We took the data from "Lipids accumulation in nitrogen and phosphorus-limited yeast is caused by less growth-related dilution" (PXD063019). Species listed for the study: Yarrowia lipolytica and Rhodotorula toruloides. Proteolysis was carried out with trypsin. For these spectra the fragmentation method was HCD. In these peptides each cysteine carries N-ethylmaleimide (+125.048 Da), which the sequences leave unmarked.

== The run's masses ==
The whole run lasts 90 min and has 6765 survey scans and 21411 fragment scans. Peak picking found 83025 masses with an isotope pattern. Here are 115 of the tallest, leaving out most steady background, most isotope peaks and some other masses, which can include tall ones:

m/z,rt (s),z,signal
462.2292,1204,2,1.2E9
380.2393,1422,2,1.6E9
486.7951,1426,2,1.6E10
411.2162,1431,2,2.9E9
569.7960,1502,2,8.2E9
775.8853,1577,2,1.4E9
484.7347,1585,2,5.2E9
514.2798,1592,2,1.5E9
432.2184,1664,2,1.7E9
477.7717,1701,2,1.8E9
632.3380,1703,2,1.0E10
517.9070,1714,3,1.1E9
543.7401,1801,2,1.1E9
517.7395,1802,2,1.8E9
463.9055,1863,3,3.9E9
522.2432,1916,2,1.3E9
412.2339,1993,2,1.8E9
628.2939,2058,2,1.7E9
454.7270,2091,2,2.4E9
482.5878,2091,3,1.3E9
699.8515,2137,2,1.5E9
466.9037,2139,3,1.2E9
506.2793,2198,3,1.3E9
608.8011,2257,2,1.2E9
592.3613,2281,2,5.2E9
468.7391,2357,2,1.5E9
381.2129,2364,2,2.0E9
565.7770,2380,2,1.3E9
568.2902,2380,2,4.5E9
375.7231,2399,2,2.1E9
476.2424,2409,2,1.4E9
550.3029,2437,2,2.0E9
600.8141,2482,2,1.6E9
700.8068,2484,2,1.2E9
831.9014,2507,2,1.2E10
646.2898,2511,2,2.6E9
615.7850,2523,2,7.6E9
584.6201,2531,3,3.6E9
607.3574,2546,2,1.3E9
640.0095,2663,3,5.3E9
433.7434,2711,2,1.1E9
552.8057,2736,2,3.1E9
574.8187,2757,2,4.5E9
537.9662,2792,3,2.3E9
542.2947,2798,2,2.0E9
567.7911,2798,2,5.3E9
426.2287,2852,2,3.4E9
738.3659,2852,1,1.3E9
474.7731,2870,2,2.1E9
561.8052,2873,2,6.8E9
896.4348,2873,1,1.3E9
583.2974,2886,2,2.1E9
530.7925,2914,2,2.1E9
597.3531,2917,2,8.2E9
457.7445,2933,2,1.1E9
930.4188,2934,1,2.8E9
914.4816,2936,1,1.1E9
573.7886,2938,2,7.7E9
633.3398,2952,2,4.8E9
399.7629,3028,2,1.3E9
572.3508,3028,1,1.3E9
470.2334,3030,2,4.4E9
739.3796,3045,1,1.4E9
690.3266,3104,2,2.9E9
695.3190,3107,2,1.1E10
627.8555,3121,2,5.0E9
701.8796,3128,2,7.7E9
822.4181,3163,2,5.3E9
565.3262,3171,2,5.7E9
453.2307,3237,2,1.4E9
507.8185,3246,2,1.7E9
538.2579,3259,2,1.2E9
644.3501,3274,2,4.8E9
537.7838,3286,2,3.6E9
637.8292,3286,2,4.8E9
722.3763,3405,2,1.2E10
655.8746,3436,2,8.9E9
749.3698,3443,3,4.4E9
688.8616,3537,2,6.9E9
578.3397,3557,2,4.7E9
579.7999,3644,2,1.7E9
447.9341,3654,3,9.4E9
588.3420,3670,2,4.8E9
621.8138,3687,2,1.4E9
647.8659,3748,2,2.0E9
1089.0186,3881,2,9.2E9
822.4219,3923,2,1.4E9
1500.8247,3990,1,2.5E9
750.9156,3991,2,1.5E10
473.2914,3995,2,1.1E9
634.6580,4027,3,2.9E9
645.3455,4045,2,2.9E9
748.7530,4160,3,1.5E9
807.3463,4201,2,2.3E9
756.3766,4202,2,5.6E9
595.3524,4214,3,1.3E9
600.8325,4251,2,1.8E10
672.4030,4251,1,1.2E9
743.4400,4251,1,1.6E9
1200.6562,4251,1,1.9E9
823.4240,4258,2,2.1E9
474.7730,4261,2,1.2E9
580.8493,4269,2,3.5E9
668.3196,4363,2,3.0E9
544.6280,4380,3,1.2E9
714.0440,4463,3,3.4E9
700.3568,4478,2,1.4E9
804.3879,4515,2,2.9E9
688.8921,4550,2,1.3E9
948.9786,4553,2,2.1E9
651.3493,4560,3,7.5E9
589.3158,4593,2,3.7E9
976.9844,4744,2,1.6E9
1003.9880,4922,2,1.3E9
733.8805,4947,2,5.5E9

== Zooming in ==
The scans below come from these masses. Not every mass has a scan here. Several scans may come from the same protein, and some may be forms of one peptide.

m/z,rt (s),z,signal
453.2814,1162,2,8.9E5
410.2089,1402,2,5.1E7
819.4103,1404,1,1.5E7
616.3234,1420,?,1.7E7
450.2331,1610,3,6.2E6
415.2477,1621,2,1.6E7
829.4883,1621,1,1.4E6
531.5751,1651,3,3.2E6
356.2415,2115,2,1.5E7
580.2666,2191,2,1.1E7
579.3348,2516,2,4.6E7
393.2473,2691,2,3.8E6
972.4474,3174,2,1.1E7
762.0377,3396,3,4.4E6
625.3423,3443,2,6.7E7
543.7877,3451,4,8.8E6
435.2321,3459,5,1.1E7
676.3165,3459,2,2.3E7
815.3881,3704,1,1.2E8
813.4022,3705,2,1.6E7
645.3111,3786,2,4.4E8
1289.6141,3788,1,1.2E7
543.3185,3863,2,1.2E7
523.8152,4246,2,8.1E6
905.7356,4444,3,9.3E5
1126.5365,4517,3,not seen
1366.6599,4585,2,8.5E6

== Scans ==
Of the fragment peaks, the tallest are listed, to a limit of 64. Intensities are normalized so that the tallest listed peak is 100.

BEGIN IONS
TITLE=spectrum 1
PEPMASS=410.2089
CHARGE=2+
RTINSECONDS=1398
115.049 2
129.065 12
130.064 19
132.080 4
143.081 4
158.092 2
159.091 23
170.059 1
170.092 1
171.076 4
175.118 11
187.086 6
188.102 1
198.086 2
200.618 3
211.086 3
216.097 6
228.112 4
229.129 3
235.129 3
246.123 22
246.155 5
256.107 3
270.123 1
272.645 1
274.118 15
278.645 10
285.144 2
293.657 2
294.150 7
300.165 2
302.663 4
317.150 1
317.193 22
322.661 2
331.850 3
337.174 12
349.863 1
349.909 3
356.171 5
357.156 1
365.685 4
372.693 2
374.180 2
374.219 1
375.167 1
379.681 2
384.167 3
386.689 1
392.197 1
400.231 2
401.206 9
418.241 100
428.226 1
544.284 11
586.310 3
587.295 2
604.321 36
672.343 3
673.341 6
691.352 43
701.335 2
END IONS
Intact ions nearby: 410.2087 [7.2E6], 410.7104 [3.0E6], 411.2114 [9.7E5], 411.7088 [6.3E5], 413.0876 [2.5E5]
Assigned peaks: 175.118 y1 +R, 246.155 y2 +A, 317.193 y3 +A, 418.241 y4 +T, 604.321 y5 +W, 302.663 y5(2+), 691.352 y6 +S, 129.065 b2 +GA, 216.097 b3 +S, 158.092 y1-17, 229.129 y2-17, 300.165 y3-17, 400.231 y4-18, 200.618 y4-18(2+), 586.310 y5-18, 587.295 y5-17, 293.657 y5-18(2+), 294.150 y5-17(2+), 673.341 y6-18, 337.174 y6-18(2+), 372.693 y7-18(2+), 198.086 b3-18, 384.167 b4-18, 188.102 a3, 401.206 precursor-18(2+), 143.081 internal-AA, 246.123 internal-SW-28, 256.107 internal-SW-18, 274.118 internal-SW, 357.156 internal-SWT-18, 375.167 internal-SWT, 159.091 imm W
Rank 1: GASWTAAR
Assignment confidence: 0.99
From: Putative GGC1-protein of the mitochondrial carrier family (AAT19DRAFT_13757, A0A061BIG1)

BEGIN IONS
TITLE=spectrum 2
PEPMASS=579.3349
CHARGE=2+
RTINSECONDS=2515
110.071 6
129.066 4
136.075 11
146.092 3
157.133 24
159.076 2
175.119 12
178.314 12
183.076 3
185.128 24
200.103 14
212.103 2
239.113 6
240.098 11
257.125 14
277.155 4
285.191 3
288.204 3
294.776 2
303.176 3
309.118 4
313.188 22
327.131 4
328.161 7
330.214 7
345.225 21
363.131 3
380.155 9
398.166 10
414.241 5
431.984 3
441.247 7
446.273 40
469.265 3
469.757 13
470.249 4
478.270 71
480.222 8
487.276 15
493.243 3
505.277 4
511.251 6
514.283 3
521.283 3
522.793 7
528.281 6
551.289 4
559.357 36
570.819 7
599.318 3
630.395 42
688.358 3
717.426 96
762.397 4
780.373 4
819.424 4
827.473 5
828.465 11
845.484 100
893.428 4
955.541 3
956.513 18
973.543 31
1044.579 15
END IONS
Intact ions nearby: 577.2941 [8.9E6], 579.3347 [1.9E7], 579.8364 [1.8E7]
Assigned peaks: 175.119 y1 +R, 288.204 y2 +L, 345.225 y3 +G, 446.273 y4 +T, 559.357 y5 +L, 630.395 y6 +A, 717.426 y7 +S, 845.484 y8 +Q, 973.543 y9 +Q, 487.276 y9(2+), 1044.579 y10 +A, 522.793 y10(2+), 185.128 b2 +LA, 313.188 b3 +Q, 441.247 b4 +Q, 528.281 b5 +S, 599.318 b6 +A, 827.473 y8-18, 828.465 y8-17, 414.241 y8-18(2+), 955.541 y9-18, 956.513 y9-17, 478.270 y9-18(2+), 514.283 y10-17(2+), 511.251 b5-17, 157.133 a2, 285.191 a3, 570.819 precursor-17(2+), 159.076 internal-SA, 200.103 internal-AQ, 257.125 internal-QQ, 328.161 internal-AQQ
Rank 1: LAQQSALTGLR
Assignment confidence: 0.99
From: ABC transporter transmembrane region 2-domain containing protein (FGENESH: predicted gene_10.295, A0A0K3CLL2)

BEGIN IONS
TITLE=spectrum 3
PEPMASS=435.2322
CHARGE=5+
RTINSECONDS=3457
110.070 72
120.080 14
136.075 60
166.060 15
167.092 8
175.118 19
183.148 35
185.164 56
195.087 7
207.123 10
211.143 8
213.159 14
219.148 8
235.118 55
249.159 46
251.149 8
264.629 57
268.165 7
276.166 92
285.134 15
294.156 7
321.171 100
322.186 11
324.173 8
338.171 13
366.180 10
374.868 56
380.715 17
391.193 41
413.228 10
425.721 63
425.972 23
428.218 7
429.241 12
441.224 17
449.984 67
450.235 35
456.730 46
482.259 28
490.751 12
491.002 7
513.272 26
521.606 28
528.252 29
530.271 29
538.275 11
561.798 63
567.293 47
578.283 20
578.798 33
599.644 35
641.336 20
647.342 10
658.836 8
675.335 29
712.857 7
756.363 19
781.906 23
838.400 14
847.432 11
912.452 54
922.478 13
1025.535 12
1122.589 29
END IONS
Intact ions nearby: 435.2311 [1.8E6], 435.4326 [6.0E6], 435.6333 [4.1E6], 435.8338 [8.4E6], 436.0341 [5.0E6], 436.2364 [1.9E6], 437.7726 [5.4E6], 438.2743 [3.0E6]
Assigned peaks: 175.118 y1 +R, 276.166 y2 +T, 391.193 y3 +D, 528.252 y4 +H, 264.629 y4(2+), 641.336 y5 +L, 321.171 y5(2+), 756.363 y6 +D, 428.218 y7(2+) +V, 912.452 y8 +G, 456.730 y8(2+), 1025.535 y9 +I, 513.272 y9(2+), 1122.589 y10 +P, 561.798 y10(2+), 374.868 y10(3+), 658.836 y12(2+) +GH, 781.906 y14(2+) +FV, 521.606 y14(3+), 567.293 y15(3+) +H, 599.644 y16(3+) +P, 213.159 b2 +VL, 838.400 y7-17, 185.164 a2, 167.092 internal-GH-28, 183.148 internal-PI-28, 195.087 internal-GH, 207.123 internal-PH-28, 211.143 internal-PI, 235.118 internal-PH, 251.149 internal-LH, 268.165 internal-PIG, 285.134 internal-HF, 294.156 internal-VGH, 366.180 internal-DLH, 441.224 internal-HFVG, 482.259 internal-PIGVD, 538.275 internal-PHFVG, 675.335 internal-PHFVGH, 110.070 imm H, 120.080 imm F, 136.075 imm Y
Rank 1: VLYPHFVGHPIGVDLHDTR
Assignment confidence: 0.99
From: BY PROTMAP: gi|472580907|gb|EMS18674.1| mitochondrial metallopeptidase [Rhodosporidium toruloides NP11] gi|647403447|emb|CDR49561.1| RHTO0S28e00474g1_1 [Rhodosporidium toruloides] (FGENESH: predicted gene_5.243, A0A0K3CE38)

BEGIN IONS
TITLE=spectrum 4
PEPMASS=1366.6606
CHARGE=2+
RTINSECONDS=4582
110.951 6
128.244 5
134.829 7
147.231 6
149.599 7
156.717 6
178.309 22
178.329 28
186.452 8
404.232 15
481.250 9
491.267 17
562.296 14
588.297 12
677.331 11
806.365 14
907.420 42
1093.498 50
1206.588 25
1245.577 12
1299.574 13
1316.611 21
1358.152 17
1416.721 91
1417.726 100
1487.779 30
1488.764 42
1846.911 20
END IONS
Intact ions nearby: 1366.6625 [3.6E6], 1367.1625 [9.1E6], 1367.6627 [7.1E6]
Assigned peaks: 404.232 y3 +WAK, 491.267 y4 +S, 562.296 y5 +A, 677.331 y6 +D, 806.365 y7 +E, 907.420 y8 +T, 1093.498 y9 +W, 1206.588 y10 +L, 1416.721 y12 +PL, 1487.779 y13 +A, 588.297 b7, 1245.577 b13, 1316.611 b14 +A, 1299.574 b14-17, 1358.152 precursor-17(2+), 1417.726 y12 iso1
Rank 1: VASTSAANGQTEQAPLLWTEDASWAK
Assignment confidence: 0.90
From: FGENESH: predicted gene_13.232 protein (FGENESH: predicted gene_13.232, A0A0K3CTJ5)

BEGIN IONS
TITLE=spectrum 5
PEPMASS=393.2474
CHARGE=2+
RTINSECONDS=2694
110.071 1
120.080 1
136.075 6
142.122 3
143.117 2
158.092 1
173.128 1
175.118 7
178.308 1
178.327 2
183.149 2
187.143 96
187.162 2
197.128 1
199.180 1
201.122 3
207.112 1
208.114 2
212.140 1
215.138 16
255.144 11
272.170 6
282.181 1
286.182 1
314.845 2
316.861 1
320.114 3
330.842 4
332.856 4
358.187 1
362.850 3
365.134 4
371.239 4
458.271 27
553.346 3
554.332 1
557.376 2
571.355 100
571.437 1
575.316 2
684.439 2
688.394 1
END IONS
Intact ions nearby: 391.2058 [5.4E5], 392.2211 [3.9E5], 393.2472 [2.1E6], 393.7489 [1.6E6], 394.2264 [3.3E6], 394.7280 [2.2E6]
Assigned peaks: 175.118 y1 +R, 272.170 y2 +P, 371.239 y3 +V, 458.271 y4 +S, 571.355 y5 +L, 286.182 y5(2+), 684.439 y6 +I, 215.138 b2 +TI, 158.092 y1-17, 255.144 y2-17, 553.346 y5-18, 554.332 y5-17, 197.128 b2-18, 187.143 a2, 173.128 internal-LS-28, 201.122 internal-LS
Rank 1: TILSVPR
Assignment confidence: 0.99
From: FGENESH: predicted gene_13.232 protein (FGENESH: predicted gene_13.232, A0A0K3CTJ5)

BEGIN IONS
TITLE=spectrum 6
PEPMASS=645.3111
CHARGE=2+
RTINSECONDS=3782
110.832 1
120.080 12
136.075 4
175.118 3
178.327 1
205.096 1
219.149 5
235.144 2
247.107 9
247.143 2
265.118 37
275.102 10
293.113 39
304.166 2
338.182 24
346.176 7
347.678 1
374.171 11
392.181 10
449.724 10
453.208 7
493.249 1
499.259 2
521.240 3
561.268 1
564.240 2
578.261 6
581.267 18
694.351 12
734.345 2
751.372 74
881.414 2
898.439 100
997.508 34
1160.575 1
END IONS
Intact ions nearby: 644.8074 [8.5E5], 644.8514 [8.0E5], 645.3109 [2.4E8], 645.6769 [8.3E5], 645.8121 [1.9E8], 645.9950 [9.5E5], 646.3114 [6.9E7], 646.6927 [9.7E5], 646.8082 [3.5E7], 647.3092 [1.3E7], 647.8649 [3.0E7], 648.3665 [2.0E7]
Assigned peaks: 175.118 y1 +R, 338.182 y2 +Y, 453.208 y3 +D, 581.267 y4 +Q, 694.351 y5 +L, 347.678 y5(2+), 751.372 y6 +G, 898.439 y7 +F, 449.724 y7(2+), 997.508 y8 +V, 499.259 y8(2+), 1160.575 y9 +Y, 293.113 b2 +EY, 392.181 b3 +V, 564.240 y4-17, 734.345 y6-17, 881.414 y7-17, 275.102 b2-18, 374.171 b3-18, 521.240 b4-18, 578.261 b5-18, 265.118 a2, 205.096 internal-FG, 219.149 internal-VF-28, 247.143 internal-VF, 304.166 internal-VFG, 120.080 imm F, 136.075 imm Y
Rank 1: EYVFGLQDYR
Assignment confidence: 0.99
From: Putative GGC1-protein of the mitochondrial carrier family (AAT19DRAFT_13757, A0A061BIG1)

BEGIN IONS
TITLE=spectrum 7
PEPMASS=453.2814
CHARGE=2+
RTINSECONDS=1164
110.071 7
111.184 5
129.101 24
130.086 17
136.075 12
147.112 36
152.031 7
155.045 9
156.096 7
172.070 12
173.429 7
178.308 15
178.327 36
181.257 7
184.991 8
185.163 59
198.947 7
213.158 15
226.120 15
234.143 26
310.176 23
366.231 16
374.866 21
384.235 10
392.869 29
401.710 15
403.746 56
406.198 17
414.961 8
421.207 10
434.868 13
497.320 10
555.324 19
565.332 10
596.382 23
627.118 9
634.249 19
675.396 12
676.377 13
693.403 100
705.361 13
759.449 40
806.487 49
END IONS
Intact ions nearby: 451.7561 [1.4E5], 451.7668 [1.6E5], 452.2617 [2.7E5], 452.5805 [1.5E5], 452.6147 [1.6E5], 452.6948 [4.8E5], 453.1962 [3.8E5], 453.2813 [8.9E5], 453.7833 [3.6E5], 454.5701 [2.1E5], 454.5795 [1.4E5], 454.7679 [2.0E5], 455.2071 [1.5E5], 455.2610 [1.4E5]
Assigned peaks: 147.112 y1 +K, 310.176 y2 +Y, 693.403 y5 +QRV, 806.487 y6 +L, 403.746 y6(2+), 213.158 b2 +VL, 497.320 b4 +QR, 596.382 b5 +V, 759.449 b6 +Y, 129.101 y1-18, 130.086 y1-17, 676.377 y5-17, 185.163 a2, 384.235 internal-QRV, 136.075 imm Y
Rank 1: VLQRVYK
Assignment confidence: 0.75
From: Putative GGC1-protein of the mitochondrial carrier family (AAT19DRAFT_13757, A0A061BIG1), if the peptide is right

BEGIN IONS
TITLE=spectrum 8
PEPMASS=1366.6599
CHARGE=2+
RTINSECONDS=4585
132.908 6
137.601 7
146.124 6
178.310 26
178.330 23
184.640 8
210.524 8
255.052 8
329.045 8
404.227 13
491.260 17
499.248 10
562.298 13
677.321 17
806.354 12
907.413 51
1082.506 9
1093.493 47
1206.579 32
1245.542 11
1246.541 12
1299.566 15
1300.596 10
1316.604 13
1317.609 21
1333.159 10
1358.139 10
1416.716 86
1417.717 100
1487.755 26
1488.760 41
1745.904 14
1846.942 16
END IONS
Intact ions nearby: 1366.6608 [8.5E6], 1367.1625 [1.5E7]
Same precursor as scan 4 and at about the same time. The peaks in common include scan 4's y5, y6, y7, y8, y9, y10, y12 and y13.
Assigned peaks: 404.227 y3 +WAK, 491.260 y4 +S, 562.298 y5 +A, 677.321 y6 +D, 806.354 y7 +E, 907.413 y8 +T, 1093.493 y9 +W, 1206.579 y10 +L, 1416.716 y12 +PL, 1487.755 y13 +A, 1316.604 b14, 499.248 b6-18, 1299.566 b14-17, 1358.139 precursor-17(2+), 1417.717 y12 iso1, 1488.760 y13 iso1
Rank 1: VASTSAANGQTEQAPLLWTEDASWAK
Assignment confidence: 0.90
From: FGENESH: predicted gene_13.232 protein (FGENESH: predicted gene_13.232, A0A0K3CTJ5)

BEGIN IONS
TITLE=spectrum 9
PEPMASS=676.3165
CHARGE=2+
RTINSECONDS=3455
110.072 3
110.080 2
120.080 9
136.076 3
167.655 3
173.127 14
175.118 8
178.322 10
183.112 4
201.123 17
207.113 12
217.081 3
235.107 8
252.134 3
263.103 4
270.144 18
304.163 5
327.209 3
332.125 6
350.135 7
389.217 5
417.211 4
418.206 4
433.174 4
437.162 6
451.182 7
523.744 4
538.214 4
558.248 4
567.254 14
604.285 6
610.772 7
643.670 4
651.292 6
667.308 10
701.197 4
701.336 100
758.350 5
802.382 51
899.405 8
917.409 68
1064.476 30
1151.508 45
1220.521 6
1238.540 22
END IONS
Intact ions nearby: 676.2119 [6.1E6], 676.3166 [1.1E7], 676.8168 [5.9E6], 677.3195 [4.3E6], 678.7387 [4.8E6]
Assigned peaks: 175.118 y1 +R, 304.163 y2 +E, 418.206 y3 +N, 604.285 y4 +W, 701.336 y5 +P, 802.382 y6 +T, 917.409 y7 +D, 1064.476 y8 +F, 1151.508 y9 +S, 1238.540 y10 +S, 201.123 b2 +LS, 651.292 b6, 899.405 y7-18, 567.254 y9-18(2+), 1220.521 y10-18, 610.772 y10-18(2+), 183.112 b2-18, 270.144 b3-18, 417.211 b4-18, 173.127 a2, 667.308 precursor-18(2+), 207.113 internal-SF-28, 217.081 internal-DT, 235.107 internal-SF, 263.103 internal-FD, 332.125 internal-SFD-18, 350.135 internal-SFD, 437.162 internal-SSFD, 451.182 internal-SFDT, 120.080 imm F
Rank 1: LSSFDTPWNER
Assignment confidence: 0.99
From: Proteophosphoglycan ppg4 (FGENESH: predicted gene_10.278, A0A0K3CM84)

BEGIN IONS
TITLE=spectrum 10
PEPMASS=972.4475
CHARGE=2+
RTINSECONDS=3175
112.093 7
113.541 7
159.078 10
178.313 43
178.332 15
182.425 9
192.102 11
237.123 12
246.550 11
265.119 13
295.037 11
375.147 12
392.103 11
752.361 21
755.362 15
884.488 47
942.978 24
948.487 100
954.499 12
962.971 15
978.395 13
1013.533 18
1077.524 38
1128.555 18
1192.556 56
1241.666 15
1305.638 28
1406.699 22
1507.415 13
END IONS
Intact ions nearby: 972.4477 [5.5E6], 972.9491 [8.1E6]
Assigned peaks: 948.487 y8, 1077.524 y9 +E, 1305.638 y11 +LD, 1406.699 y12 +T, 265.119 b2 +YT, 752.361 b7, 1192.556 b11, 884.488 y8-64, 1013.533 y9-64, 1128.555 y10-64, 978.395 b9-18, 237.123 a2, 159.078 internal-TG
Rank 1: YTGTDTLDEPVSETIM(ox)R
Assignment confidence: 0.90
From: Protein YIP (Rt10032_c14g5310, A0A511KLN8)

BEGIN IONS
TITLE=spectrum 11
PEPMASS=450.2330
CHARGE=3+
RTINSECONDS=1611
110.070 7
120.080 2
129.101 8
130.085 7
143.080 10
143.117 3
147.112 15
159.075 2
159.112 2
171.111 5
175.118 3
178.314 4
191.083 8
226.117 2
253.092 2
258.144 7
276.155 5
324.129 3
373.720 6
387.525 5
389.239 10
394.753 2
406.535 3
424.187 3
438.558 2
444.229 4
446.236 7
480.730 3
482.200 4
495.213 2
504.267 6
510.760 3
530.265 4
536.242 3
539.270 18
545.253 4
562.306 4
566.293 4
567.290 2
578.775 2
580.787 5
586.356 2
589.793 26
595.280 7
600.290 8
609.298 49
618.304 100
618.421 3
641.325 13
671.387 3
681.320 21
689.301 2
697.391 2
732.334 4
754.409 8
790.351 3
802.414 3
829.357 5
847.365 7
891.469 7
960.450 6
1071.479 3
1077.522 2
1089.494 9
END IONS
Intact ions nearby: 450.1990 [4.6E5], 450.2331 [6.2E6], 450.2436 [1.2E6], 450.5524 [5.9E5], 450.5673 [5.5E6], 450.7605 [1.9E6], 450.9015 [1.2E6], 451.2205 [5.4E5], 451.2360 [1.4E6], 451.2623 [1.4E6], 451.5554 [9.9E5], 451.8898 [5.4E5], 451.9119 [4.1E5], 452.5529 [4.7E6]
Assigned peaks: 147.112 y1 +K, 276.155 y2 +E, 389.239 y3 +L, 504.267 y4 +D, 641.325 y5 +H, 754.409 y6 +L, 891.469 y7 +H, 446.236 y7(2+), 510.760 y8(2+) +E, 1077.522 y9 +G, 539.270 y9(2+), 589.793 y10(2+) +T, 618.304 y11(2+) +G, 171.111 b2 +IG, 595.280 b6, 960.450 b9 +LHD, 480.730 b9(2+), 129.101 y1-18, 130.085 y1-17, 258.144 y2-18, 530.265 y9-18(2+), 580.787 y10-18(2+), 609.298 y11-18(2+), 143.117 a2, 567.290 a6, 444.229 precursor-18(3+), 159.075 internal-GT, 253.092 internal-HD, 324.129 internal-GEH, 110.070 imm H
Rank 1: IGTGEHLHDLEK
Assignment confidence: 0.99
From: signal-recognition-particle GTPase (FGENESH: predicted gene_3.628, A0A0K3CGN9)

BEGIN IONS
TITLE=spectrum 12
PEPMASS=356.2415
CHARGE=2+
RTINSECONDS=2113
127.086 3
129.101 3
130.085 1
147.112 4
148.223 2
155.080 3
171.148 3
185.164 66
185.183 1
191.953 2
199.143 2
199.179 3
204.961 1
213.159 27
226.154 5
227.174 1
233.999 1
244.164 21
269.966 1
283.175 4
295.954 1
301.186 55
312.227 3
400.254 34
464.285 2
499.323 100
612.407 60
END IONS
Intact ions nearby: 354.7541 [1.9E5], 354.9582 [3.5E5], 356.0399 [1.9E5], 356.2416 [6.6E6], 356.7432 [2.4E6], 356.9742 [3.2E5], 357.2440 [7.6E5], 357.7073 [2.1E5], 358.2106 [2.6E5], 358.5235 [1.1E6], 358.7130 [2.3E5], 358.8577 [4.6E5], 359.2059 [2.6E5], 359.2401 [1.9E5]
Assigned peaks: 147.112 y1 +K, 244.164 y2 +P, 301.186 y3 +G, 400.254 y4 +V, 499.323 y5 +V, 612.407 y6 +L, 213.159 b2 +VL, 312.227 b3 +V, 129.101 y1-18, 130.085 y1-17, 226.154 y2-18, 283.175 y3-18, 185.164 a2, 127.086 internal-GP-28, 155.080 internal-GP, 171.148 internal-VV-28, 199.143 internal-VV
Rank 1: VLVVGPK
Assignment confidence: 0.99
From: Putative GGC1-protein of the mitochondrial carrier family (AAT19DRAFT_13757, A0A061BIG1)

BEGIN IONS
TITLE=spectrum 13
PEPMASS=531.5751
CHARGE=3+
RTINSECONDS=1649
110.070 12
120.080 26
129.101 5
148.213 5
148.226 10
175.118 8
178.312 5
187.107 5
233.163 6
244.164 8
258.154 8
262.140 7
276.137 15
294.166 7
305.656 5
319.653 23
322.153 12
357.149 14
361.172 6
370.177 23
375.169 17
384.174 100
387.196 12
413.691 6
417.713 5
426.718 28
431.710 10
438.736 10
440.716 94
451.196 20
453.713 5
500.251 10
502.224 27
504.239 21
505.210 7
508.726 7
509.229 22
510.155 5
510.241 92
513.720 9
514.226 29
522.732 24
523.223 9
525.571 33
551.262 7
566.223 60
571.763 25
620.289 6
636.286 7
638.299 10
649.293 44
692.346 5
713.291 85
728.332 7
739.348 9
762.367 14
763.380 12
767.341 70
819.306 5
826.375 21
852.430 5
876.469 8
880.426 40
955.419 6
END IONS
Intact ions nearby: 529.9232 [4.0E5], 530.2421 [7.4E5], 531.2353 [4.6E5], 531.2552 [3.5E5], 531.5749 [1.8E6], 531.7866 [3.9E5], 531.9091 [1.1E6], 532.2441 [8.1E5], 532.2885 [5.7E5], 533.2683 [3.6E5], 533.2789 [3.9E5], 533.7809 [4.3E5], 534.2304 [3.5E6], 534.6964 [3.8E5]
Assigned peaks: 175.118 y1 +R, 322.153 y2 +M(ox), 451.196 y3 +E, 566.223 y4 +D, 713.291 y5 +F, 357.149 y5(2+), 826.375 y6 +L, 413.691 y6(2+), 955.419 y7 +E, 728.332 y11(2+), 294.166 b2 +HR, 551.262 b4 +QE, 276.137 b4(2+), 638.299 b5 +S, 319.653 b5(2+), 767.341 b6 +E, 384.174 b6(2+), 880.426 b7 +L, 440.716 b7(2+), 571.763 b9(2+) +FD, 636.286 b10(2+) +E, 258.154 y2-64, 387.196 y3-64, 502.224 y4-64, 649.293 y5-64, 620.289 b5-18, 375.169 b6-18(2+), 431.710 b7-18(2+), 739.348 a6, 852.430 a7, 510.241 precursor-64(3+), 525.571 precursor-18(3+), 110.070 imm H, 120.080 imm F
Rank 1: HRQESELFDEM(ox)R
Assignment confidence: 0.99
From: signal-recognition-particle GTPase (FGENESH: predicted gene_3.628, A0A0K3CGN9)

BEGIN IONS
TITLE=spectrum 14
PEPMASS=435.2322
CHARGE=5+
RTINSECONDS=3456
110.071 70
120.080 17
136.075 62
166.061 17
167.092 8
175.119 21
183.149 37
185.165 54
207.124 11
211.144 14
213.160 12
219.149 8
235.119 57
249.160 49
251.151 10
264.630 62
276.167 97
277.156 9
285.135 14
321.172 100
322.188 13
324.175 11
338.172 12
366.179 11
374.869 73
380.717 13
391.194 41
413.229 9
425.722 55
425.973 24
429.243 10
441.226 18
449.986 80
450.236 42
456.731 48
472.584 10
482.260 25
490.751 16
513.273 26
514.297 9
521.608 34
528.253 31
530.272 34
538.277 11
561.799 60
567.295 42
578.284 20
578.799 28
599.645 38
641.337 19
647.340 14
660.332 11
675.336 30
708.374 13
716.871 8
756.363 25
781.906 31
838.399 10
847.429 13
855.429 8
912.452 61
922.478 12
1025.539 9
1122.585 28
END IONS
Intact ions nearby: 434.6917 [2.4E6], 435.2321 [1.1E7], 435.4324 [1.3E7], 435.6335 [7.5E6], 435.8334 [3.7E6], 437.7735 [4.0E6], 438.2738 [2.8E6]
Same precursor as scan 3 and at about the same time. Shared peaks include that scan's y9(2+), y10, y10(2+), y10(3+), y14(2+), y14(3+), y15(3+) and y16(3+).
Assigned peaks: 175.119 y1 +R, 276.167 y2 +T, 391.194 y3 +D, 528.253 y4 +H, 264.630 y4(2+), 641.337 y5 +L, 321.172 y5(2+), 756.363 y6 +D, 855.429 y7 +V, 912.452 y8 +G, 456.731 y8(2+), 1025.539 y9 +I, 513.273 y9(2+), 1122.585 y10 +P, 561.799 y10(2+), 374.869 y10(3+), 708.374 y13(2+) +VGH, 472.584 y13(3+), 781.906 y14(2+) +F, 521.608 y14(3+), 567.295 y15(3+) +H, 599.645 y16(3+) +P, 213.160 b2 +VL, 838.399 y7-17, 185.165 a2, 183.149 internal-PI-28, 207.124 internal-PH-28, 211.144 internal-PI, 235.119 internal-PH, 249.160 internal-LY-28, 251.151 internal-LH, 277.156 internal-LY, 285.135 internal-HF, 366.179 internal-DLH, 441.226 internal-HFVG, 482.260 internal-PIGVD, 538.277 internal-PHFVG, 675.336 internal-PHFVGH, 110.071 imm H, 120.080 imm F, 136.075 imm Y
Rank 1: VLYPHFVGHPIGVDLHDTR
Assignment confidence: 0.99
From: BY PROTMAP: gi|472580907|gb|EMS18674.1| mitochondrial metallopeptidase [Rhodosporidium toruloides NP11] gi|647403447|emb|CDR49561.1| RHTO0S28e00474g1_1 [Rhodosporidium toruloides] (FGENESH: predicted gene_5.243, A0A0K3CE38)

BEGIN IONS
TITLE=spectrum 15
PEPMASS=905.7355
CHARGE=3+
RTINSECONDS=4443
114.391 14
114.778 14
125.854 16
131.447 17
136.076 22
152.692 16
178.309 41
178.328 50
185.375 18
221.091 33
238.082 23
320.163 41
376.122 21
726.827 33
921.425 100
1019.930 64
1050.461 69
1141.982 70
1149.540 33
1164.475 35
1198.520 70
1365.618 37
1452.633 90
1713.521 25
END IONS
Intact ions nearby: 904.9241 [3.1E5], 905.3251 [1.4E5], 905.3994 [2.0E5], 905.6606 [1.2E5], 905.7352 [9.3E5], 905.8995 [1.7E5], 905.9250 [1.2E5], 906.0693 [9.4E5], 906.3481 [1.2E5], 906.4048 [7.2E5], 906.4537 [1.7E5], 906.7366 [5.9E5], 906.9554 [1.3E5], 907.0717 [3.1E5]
Assigned peaks: 921.425 y8, 1050.461 y9 +E, 1149.540 y10 +V, 1365.618 y12 +TD, 1452.633 y13 +S, 726.827 y13(2+), 1019.930 y18(2+), 1141.982 y20(2+) +DE, 1198.520 y21(2+) +L, 221.091 b2 +YG, 320.163 b3 +V, 1164.475 b10, 136.076 imm Y
Rank 1: YGVLDECTSAVSTDVEGSMYQHAK
Assignment confidence: 0.90
From: ABC transporter transmembrane region 2-domain containing protein (FGENESH: predicted gene_10.295, A0A0K3CLL2)

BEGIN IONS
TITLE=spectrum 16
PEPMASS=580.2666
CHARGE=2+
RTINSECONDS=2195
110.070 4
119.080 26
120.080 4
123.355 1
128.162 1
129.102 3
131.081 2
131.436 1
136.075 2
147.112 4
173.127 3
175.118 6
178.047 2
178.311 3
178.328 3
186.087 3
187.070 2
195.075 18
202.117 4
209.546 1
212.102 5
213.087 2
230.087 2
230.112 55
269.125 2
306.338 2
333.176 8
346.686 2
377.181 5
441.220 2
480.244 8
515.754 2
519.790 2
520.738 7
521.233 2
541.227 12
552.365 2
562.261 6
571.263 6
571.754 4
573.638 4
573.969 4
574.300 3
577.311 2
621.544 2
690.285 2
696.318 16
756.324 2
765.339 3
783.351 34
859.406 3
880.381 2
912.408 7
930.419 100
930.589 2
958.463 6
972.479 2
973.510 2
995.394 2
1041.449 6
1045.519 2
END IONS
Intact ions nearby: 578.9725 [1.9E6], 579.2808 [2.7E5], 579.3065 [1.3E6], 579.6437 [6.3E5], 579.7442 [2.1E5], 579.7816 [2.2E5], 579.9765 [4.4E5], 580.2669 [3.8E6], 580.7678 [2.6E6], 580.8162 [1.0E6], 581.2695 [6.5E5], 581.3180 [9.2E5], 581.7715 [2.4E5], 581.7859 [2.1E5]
Assigned peaks: 147.112 y1 +K, 333.176 y3 +GE, 480.244 y4 +F, 696.318 y6 +N(deam)T, 783.351 y7 +S, 930.419 y8 +F, 230.112 b2 +TQ, 377.181 b3 +F, 129.102 y1-18, 765.339 y7-18, 912.408 y8-18, 1041.449 y9-17, 520.738 y9-18(2+), 521.233 y9-17(2+), 212.102 b2-18, 213.087 b2-17, 202.117 a2, 571.263 precursor-18(2+), 571.754 precursor-17(2+), 187.070 internal-GE, 120.080 imm F
Rank 1: TQFSN(deam)TFGEK
Assignment confidence: 0.95
From: Putative GGC1-protein of the mitochondrial carrier family (AAT19DRAFT_13757, A0A061BIG1)

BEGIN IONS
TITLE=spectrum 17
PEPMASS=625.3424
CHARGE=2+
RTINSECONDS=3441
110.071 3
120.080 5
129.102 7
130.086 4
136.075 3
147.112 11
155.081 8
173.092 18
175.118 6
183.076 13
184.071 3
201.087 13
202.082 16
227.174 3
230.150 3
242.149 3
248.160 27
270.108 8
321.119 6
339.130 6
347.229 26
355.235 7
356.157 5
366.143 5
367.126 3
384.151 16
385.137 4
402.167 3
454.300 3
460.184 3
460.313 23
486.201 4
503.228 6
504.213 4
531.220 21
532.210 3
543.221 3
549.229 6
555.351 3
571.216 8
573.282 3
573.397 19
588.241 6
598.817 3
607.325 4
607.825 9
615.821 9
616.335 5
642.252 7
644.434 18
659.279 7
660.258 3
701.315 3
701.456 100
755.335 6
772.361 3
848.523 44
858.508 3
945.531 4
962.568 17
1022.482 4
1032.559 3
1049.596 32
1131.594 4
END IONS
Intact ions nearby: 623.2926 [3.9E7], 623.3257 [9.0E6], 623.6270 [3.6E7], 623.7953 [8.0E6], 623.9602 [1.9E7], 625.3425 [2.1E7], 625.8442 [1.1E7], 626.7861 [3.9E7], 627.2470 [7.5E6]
Assigned peaks: 147.112 y1 +K, 248.160 y2 +T, 347.229 y3 +V, 460.313 y4 +I, 573.397 y5 +I, 644.434 y6 +A, 701.456 y7 +G, 848.523 y8 +F, 962.568 y9 +N, 1049.596 y10 +S, 201.087 b2 +EA, 549.229 b5 +SNF, 129.102 y1-18, 130.086 y1-17, 230.150 y2-18, 945.531 y9-17, 183.076 b2-18, 270.108 b3-18, 384.151 b4-18, 385.137 b4-17, 531.220 b5-18, 588.241 b6-18, 659.279 b7-18, 660.258 b7-17, 772.361 b8-18, 173.092 a2, 616.335 precursor-18(2+), 184.071 internal-SN-18, 202.082 internal-SN, 227.174 internal-II, 242.149 internal-GAI, 355.235 internal-GAII, 120.080 imm F
Rank 1: EASNFGAIIVTK
Assignment confidence: 0.99
From: signal-recognition-particle GTPase (FGENESH: predicted gene_3.628, A0A0K3CGN9)

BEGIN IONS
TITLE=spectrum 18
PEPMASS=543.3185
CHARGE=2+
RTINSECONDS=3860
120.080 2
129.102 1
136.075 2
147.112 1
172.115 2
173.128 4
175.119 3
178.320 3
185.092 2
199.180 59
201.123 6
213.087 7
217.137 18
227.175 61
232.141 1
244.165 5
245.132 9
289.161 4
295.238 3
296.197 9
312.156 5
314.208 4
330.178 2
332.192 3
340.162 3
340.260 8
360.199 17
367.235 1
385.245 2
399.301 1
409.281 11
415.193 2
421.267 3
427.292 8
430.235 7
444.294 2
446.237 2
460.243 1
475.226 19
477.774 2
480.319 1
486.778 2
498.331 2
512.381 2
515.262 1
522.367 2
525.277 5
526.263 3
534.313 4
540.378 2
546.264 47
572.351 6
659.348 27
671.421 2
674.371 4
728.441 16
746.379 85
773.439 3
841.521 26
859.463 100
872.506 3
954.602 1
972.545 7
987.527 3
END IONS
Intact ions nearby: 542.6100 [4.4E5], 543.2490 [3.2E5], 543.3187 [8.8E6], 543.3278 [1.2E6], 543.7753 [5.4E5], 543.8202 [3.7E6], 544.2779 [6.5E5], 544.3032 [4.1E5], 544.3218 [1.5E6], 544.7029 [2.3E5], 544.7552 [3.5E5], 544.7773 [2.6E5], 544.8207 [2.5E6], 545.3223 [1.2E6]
Assigned peaks: 175.119 y1 +R, 232.141 y2 +G, 289.161 y3 +G, 360.199 y4 +A, 475.226 y5 +D, 546.264 y6 +A, 659.348 y7 +L, 330.178 y7(2+), 746.379 y8 +S, 859.463 y9 +L, 430.235 y9(2+), 972.545 y10 +L, 486.778 y10(2+), 227.175 b2 +LL, 340.260 b3 +L, 427.292 b4 +S, 540.378 b5 +L, 477.774 y10-18(2+), 409.281 b4-18, 522.367 b5-18, 199.180 a2, 512.381 a5, 534.313 precursor-18(2+), 173.128 internal-LS-28, 201.123 internal-LS, 296.197 internal-LLS-18, 314.208 internal-LLS, 385.245 internal-LSLA
Rank 1: LLLSLADAGGR
Assignment confidence: 0.99
From: ABC transporter transmembrane region 2-domain containing protein (FGENESH: predicted gene_10.295, A0A0K3CLL2)
Probably co-isolated: MILGVQAVVR (2+), giving 245.132 b2, 444.294 y4, 572.351 y5, 671.421 y6, 728.441 y7, 841.521 y8

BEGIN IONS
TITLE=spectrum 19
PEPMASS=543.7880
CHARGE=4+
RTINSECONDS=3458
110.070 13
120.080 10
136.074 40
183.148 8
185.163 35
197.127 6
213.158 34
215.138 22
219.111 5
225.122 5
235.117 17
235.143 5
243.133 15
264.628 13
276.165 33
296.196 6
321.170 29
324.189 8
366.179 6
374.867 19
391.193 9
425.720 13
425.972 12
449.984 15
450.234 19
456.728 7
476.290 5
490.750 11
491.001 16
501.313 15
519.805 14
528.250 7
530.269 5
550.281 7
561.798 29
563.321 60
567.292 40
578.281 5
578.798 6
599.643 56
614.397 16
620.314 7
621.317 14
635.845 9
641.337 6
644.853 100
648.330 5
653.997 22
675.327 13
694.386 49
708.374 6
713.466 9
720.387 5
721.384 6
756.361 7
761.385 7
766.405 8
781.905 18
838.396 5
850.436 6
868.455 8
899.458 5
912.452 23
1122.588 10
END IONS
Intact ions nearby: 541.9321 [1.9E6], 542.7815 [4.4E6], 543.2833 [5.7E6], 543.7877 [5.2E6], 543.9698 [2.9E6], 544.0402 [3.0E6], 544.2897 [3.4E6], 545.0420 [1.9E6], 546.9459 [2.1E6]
The same neutral mass as scan 3, at another charge and at about the same time. Recurring here: scan 3's y8, y8(2+), y10, y10(2+), y10(3+), y14(2+), y15(3+) and y16(3+).
Assigned peaks: 276.165 y2 +TR, 391.193 y3 +D, 528.250 y4 +H, 264.628 y4(2+), 641.337 y5 +L, 321.170 y5(2+), 756.361 y6 +D, 912.452 y8 +GV, 456.728 y8(2+), 1122.588 y10 +PI, 561.798 y10(2+), 374.867 y10(3+), 708.374 y13(2+) +VGH, 781.905 y14(2+) +F, 850.436 y15(2+) +H, 567.292 y15(3+), 599.643 y16(3+) +P, 449.984 y16(4+), 653.997 y17(3+) +Y, 490.750 y17(4+), 213.158 b2 +VL, 766.405 b14(2+), 838.396 y7-17, 621.317 y11-18(2+), 185.163 a2, 235.117 internal-PH, 110.070 imm H, 120.080 imm F, 136.074 imm Y, 450.234 y16(4+) iso1, 491.001 y17(4+) iso1
Rank 1: VLYPHFVGHPIGVDLHDTR
Assignment confidence: 0.99
From: BY PROTMAP: gi|472580907|gb|EMS18674.1| mitochondrial metallopeptidase [Rhodosporidium toruloides NP11] gi|647403447|emb|CDR49561.1| RHTO0S28e00474g1_1 [Rhodosporidium toruloides] (FGENESH: predicted gene_5.243, A0A0K3CE38)

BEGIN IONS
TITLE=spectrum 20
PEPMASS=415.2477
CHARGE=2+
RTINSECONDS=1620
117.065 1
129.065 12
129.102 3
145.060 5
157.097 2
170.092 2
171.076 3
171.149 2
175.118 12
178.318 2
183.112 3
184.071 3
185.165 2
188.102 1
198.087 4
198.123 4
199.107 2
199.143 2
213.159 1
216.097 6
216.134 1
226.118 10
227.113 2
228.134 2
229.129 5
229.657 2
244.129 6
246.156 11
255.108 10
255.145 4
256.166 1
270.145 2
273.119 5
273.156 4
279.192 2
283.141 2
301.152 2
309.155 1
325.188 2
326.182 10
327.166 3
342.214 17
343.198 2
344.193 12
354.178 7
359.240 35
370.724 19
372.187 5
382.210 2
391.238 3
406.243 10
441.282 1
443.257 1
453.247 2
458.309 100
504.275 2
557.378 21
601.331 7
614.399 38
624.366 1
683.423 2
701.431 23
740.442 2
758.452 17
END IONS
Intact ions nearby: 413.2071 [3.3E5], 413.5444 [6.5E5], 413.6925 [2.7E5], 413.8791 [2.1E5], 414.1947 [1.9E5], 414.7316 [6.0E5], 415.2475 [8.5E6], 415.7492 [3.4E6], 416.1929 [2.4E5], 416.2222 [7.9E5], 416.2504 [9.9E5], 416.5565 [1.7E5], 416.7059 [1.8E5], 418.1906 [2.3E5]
Assigned peaks: 175.118 y1 +R, 246.156 y2 +A, 359.240 y3 +I, 458.309 y4 +V, 229.657 y4(2+), 557.378 y5 +V, 279.192 y5(2+), 614.399 y6 +G, 701.431 y7 +S, 758.452 y8 +G, 129.065 b2 +AG, 216.097 b3 +S, 273.119 b4 +G, 372.187 b5 +V, 229.129 y2-17, 342.214 y3-17, 441.282 y4-17, 683.423 y7-18, 740.442 y8-18, 370.724 y8-18(2+), 198.087 b3-18, 255.108 b4-18, 354.178 b5-18, 453.247 b6-18, 188.102 a3, 344.193 a5, 406.243 precursor-18(2+), 117.065 internal-GS-28, 129.102 internal-GV-28, 145.060 internal-GS, 157.097 internal-GV, 171.149 internal-VV-28, 185.165 internal-VI-28, 199.143 internal-VV, 213.159 internal-VI, 226.118 internal-SGV-18, 244.129 internal-SGV, 256.166 internal-GVV, 301.152 internal-GSGV, 343.198 internal-SGVV
Rank 1: AGSGVVIAR
Assignment confidence: 0.99
From: BY PROTMAP: gi|472581983|gb|EMS19691.1| actin cortical patch component Lsb4 [Rhodosporidium toruloides NP11] gi|647395032|emb|CDR36268.1| RHTO0S01e17920g1_1 [Rhodosporidium toruloides] (FGENESH: predicted gene_1.811, A0A0K3C8Z5)

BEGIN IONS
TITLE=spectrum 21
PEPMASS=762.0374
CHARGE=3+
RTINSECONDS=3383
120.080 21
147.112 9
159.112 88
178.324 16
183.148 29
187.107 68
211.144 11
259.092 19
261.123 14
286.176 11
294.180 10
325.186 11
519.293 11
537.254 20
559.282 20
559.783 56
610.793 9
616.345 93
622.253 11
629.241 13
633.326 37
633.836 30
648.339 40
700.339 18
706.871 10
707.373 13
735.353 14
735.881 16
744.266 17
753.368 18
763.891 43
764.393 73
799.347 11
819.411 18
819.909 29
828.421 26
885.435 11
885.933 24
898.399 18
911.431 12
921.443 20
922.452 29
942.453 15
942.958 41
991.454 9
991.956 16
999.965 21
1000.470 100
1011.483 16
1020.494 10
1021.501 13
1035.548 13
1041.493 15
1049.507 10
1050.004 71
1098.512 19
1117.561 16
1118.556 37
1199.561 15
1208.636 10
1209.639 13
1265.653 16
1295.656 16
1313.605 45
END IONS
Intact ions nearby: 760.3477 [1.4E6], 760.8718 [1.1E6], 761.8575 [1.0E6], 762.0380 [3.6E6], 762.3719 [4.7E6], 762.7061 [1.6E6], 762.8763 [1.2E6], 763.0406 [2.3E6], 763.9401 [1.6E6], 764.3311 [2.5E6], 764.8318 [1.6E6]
Assigned peaks: 147.112 y1 +K, 294.180 y2 +F, 519.293 y4 +PQ, 616.345 y5 +P, 1208.636 y11, 1265.653 y12 +G, 633.326 y12(2+), 706.871 y13(2+) +F, 763.891 y15(2+) +GG, 885.435 y17(2+) +DQ, 942.453 y18(2+) +N, 999.965 y19(2+) +D, 1049.507 y20(2+) +V, 187.107 b2 +SV, 286.176 b3 +V, 819.411 y16-17(2+), 991.454 y19-17(2+), 159.112 a2, 120.080 imm F, 707.373 y13(2+) iso1, 764.393 y15(2+) iso1, 819.909 y16-17(2+) iso1, 991.956 y19-17(2+) iso1, 1209.639 y11 iso1
Rank 1: SVVDNDQGGFGPSASHLPPQFK
Assignment confidence: 0.99
From: Eukaryotic translation initiation factor 3 subunit D (FGENESH: predicted gene_5.16, A0A0K3CDI2)

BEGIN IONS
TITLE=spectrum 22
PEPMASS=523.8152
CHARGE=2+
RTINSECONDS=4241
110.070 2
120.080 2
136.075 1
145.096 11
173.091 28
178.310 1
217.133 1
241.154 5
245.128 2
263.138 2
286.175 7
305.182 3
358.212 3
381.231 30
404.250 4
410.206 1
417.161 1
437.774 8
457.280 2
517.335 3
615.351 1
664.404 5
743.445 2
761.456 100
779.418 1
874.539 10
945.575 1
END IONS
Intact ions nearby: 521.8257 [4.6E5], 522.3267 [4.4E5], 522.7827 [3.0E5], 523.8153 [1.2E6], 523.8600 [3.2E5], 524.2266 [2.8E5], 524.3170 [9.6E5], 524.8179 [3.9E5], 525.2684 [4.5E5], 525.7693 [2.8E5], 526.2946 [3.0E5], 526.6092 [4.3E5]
Assigned peaks: 305.182 y3 +GTK, 404.250 y4 +V, 517.335 y5 +L, 664.404 y6 +F, 761.456 y7 +P, 381.231 y7(2+), 874.539 y8 +I, 437.774 y8(2+), 945.575 y9 +A, 173.091 b2 +TA, 286.175 b3 +I, 743.445 y7-18, 145.096 a2, 217.133 internal-PF-28, 245.128 internal-PF, 358.212 internal-IPF, 457.280 internal-PFLV, 615.351 internal-PFLVGT, 120.080 imm F
Rank 1: TAIPFLVGTK
Assignment confidence: 0.99
From: Putative TEM1-GTP-binding protein of the ras superfamily (AAT19DRAFT_9514, A0A2T0A2F5)

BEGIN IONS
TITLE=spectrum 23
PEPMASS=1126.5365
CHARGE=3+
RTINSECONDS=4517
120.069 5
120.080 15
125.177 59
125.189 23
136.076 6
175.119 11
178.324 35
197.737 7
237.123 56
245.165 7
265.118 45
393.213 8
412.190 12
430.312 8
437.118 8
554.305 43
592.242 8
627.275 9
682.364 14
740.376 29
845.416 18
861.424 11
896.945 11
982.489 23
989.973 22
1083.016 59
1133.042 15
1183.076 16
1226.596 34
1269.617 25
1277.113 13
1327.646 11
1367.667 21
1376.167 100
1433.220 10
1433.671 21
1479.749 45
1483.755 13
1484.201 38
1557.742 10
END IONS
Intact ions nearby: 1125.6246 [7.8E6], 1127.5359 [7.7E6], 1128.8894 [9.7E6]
Assigned peaks: no assignments
Rank 1: unassigned

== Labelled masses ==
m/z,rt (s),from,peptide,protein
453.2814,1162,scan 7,VLQRVYK (uncertain),"Putative GGC1-protein of the mitochondrial carrier family (A0A061BIG1), if the peptide is right"
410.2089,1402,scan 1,GASWTAAR,Putative GGC1-protein of the mitochondrial carrier family (A0A061BIG1)
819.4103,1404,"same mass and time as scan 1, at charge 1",GASWTAAR,Putative GGC1-protein of the mitochondrial carrier family (A0A061BIG1)
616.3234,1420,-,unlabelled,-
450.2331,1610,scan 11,IGTGEHLHDLEK,signal-recognition-particle GTPase (A0A0K3CGN9)
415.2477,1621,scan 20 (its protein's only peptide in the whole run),AGSGVVIAR,BY PROTMAP: gi|472581983|gb|EMS19691.1| actin cortical patch component Lsb4 [Rhodosporidium toruloides NP11] gi|647395032|emb|CDR36268.1| RHTO0S01e17920g1_1 [Rhodosporidium toruloides] (A0A0K3C8Z5) (rests on one peptide)
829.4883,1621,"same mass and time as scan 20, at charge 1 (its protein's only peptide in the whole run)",AGSGVVIAR,BY PROTMAP: gi|472581983|gb|EMS19691.1| actin cortical patch component Lsb4 [Rhodosporidium toruloides NP11] gi|647395032|emb|CDR36268.1| RHTO0S01e17920g1_1 [Rhodosporidium toruloides] (A0A0K3C8Z5) (rests on one peptide)
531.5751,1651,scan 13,HRQESELFDEM(ox)R,signal-recognition-particle GTPase (A0A0K3CGN9)
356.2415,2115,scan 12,VLVVGPK,Putative GGC1-protein of the mitochondrial carrier family (A0A061BIG1)
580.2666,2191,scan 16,TQFSN(deam)TFGEK,Putative GGC1-protein of the mitochondrial carrier family (A0A061BIG1)
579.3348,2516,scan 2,LAQQSALTGLR,ABC transporter transmembrane region 2-domain containing protein (A0A0K3CLL2)
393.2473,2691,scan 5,TILSVPR,FGENESH: predicted gene_13.232 protein (A0A0K3CTJ5)
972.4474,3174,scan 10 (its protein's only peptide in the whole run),YTGTDTLDEPVSETIM(ox)R,Protein YIP (A0A511KLN8) (rests on one peptide)
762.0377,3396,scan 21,SVVDNDQGGFGPSASHLPPQFK,Eukaryotic translation initiation factor 3 subunit D (A0A0K3CDI2)
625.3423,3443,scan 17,EASNFGAIIVTK,signal-recognition-particle GTPase (A0A0K3CGN9)
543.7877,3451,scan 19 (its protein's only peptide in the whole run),VLYPHFVGHPIGVDLHDTR,BY PROTMAP: gi|472580907|gb|EMS18674.1| mitochondrial metallopeptidase [Rhodosporidium toruloides NP11] gi|647403447|emb|CDR49561.1| RHTO0S28e00474g1_1 [Rhodosporidium toruloides] (A0A0K3CE38) (rests on one peptide)
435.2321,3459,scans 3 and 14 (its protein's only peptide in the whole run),VLYPHFVGHPIGVDLHDTR,BY PROTMAP: gi|472580907|gb|EMS18674.1| mitochondrial metallopeptidase [Rhodosporidium toruloides NP11] gi|647403447|emb|CDR49561.1| RHTO0S28e00474g1_1 [Rhodosporidium toruloides] (A0A0K3CE38) (rests on one peptide)
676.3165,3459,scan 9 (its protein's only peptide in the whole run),LSSFDTPWNER,Proteophosphoglycan ppg4 (A0A0K3CM84) (rests on one peptide)
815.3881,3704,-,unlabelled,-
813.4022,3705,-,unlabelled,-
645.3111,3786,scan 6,EYVFGLQDYR,Putative GGC1-protein of the mitochondrial carrier family (A0A061BIG1)
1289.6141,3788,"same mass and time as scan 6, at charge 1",EYVFGLQDYR,Putative GGC1-protein of the mitochondrial carrier family (A0A061BIG1)
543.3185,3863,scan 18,LLLSLADAGGR,ABC transporter transmembrane region 2-domain containing protein (A0A0K3CLL2)
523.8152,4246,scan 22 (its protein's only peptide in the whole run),TAIPFLVGTK,Putative TEM1-GTP-binding protein of the ras superfamily (A0A2T0A2F5) (rests on one peptide)
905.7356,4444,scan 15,YGVLDECTSAVSTDVEGSMYQHAK,ABC transporter transmembrane region 2-domain containing protein (A0A0K3CLL2)
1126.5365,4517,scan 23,unlabelled,-
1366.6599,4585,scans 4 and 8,VASTSAANGQTEQAPLLWTEDASWAK,FGENESH: predicted gene_13.232 protein (A0A0K3CTJ5)

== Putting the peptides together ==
- Scans 1, 6, 12 and 16: 4 peptides of Putative GGC1-protein of the mitochondrial carrier family (AAT19DRAFT_13757, A0A061BIG1). These scans cover residues 105-114, 171-178, 195-204 and 271-277 of its 296 residues. Scan 7 may belong here too.
- Scans 2, 15 and 18: 3 peptides of ABC transporter transmembrane region 2-domain containing protein (FGENESH: predicted gene_10.295, A0A0K3CLL2). These scans cover residues 8-18, 460-470 and 695-718 of its 797 residues.
- Scans 4, 5 and 8: 2 peptides of FGENESH: predicted gene_13.232 protein (FGENESH: predicted gene_13.232, A0A0K3CTJ5). These scans cover residues 217-242 and 444-450 of its 630 residues.
- Scans 11, 13 and 17: 3 peptides of signal-recognition-particle GTPase (FGENESH: predicted gene_3.628, A0A0K3CGN9). These scans cover residues 210-221, 253-264 and 288-299 of its 612 residues.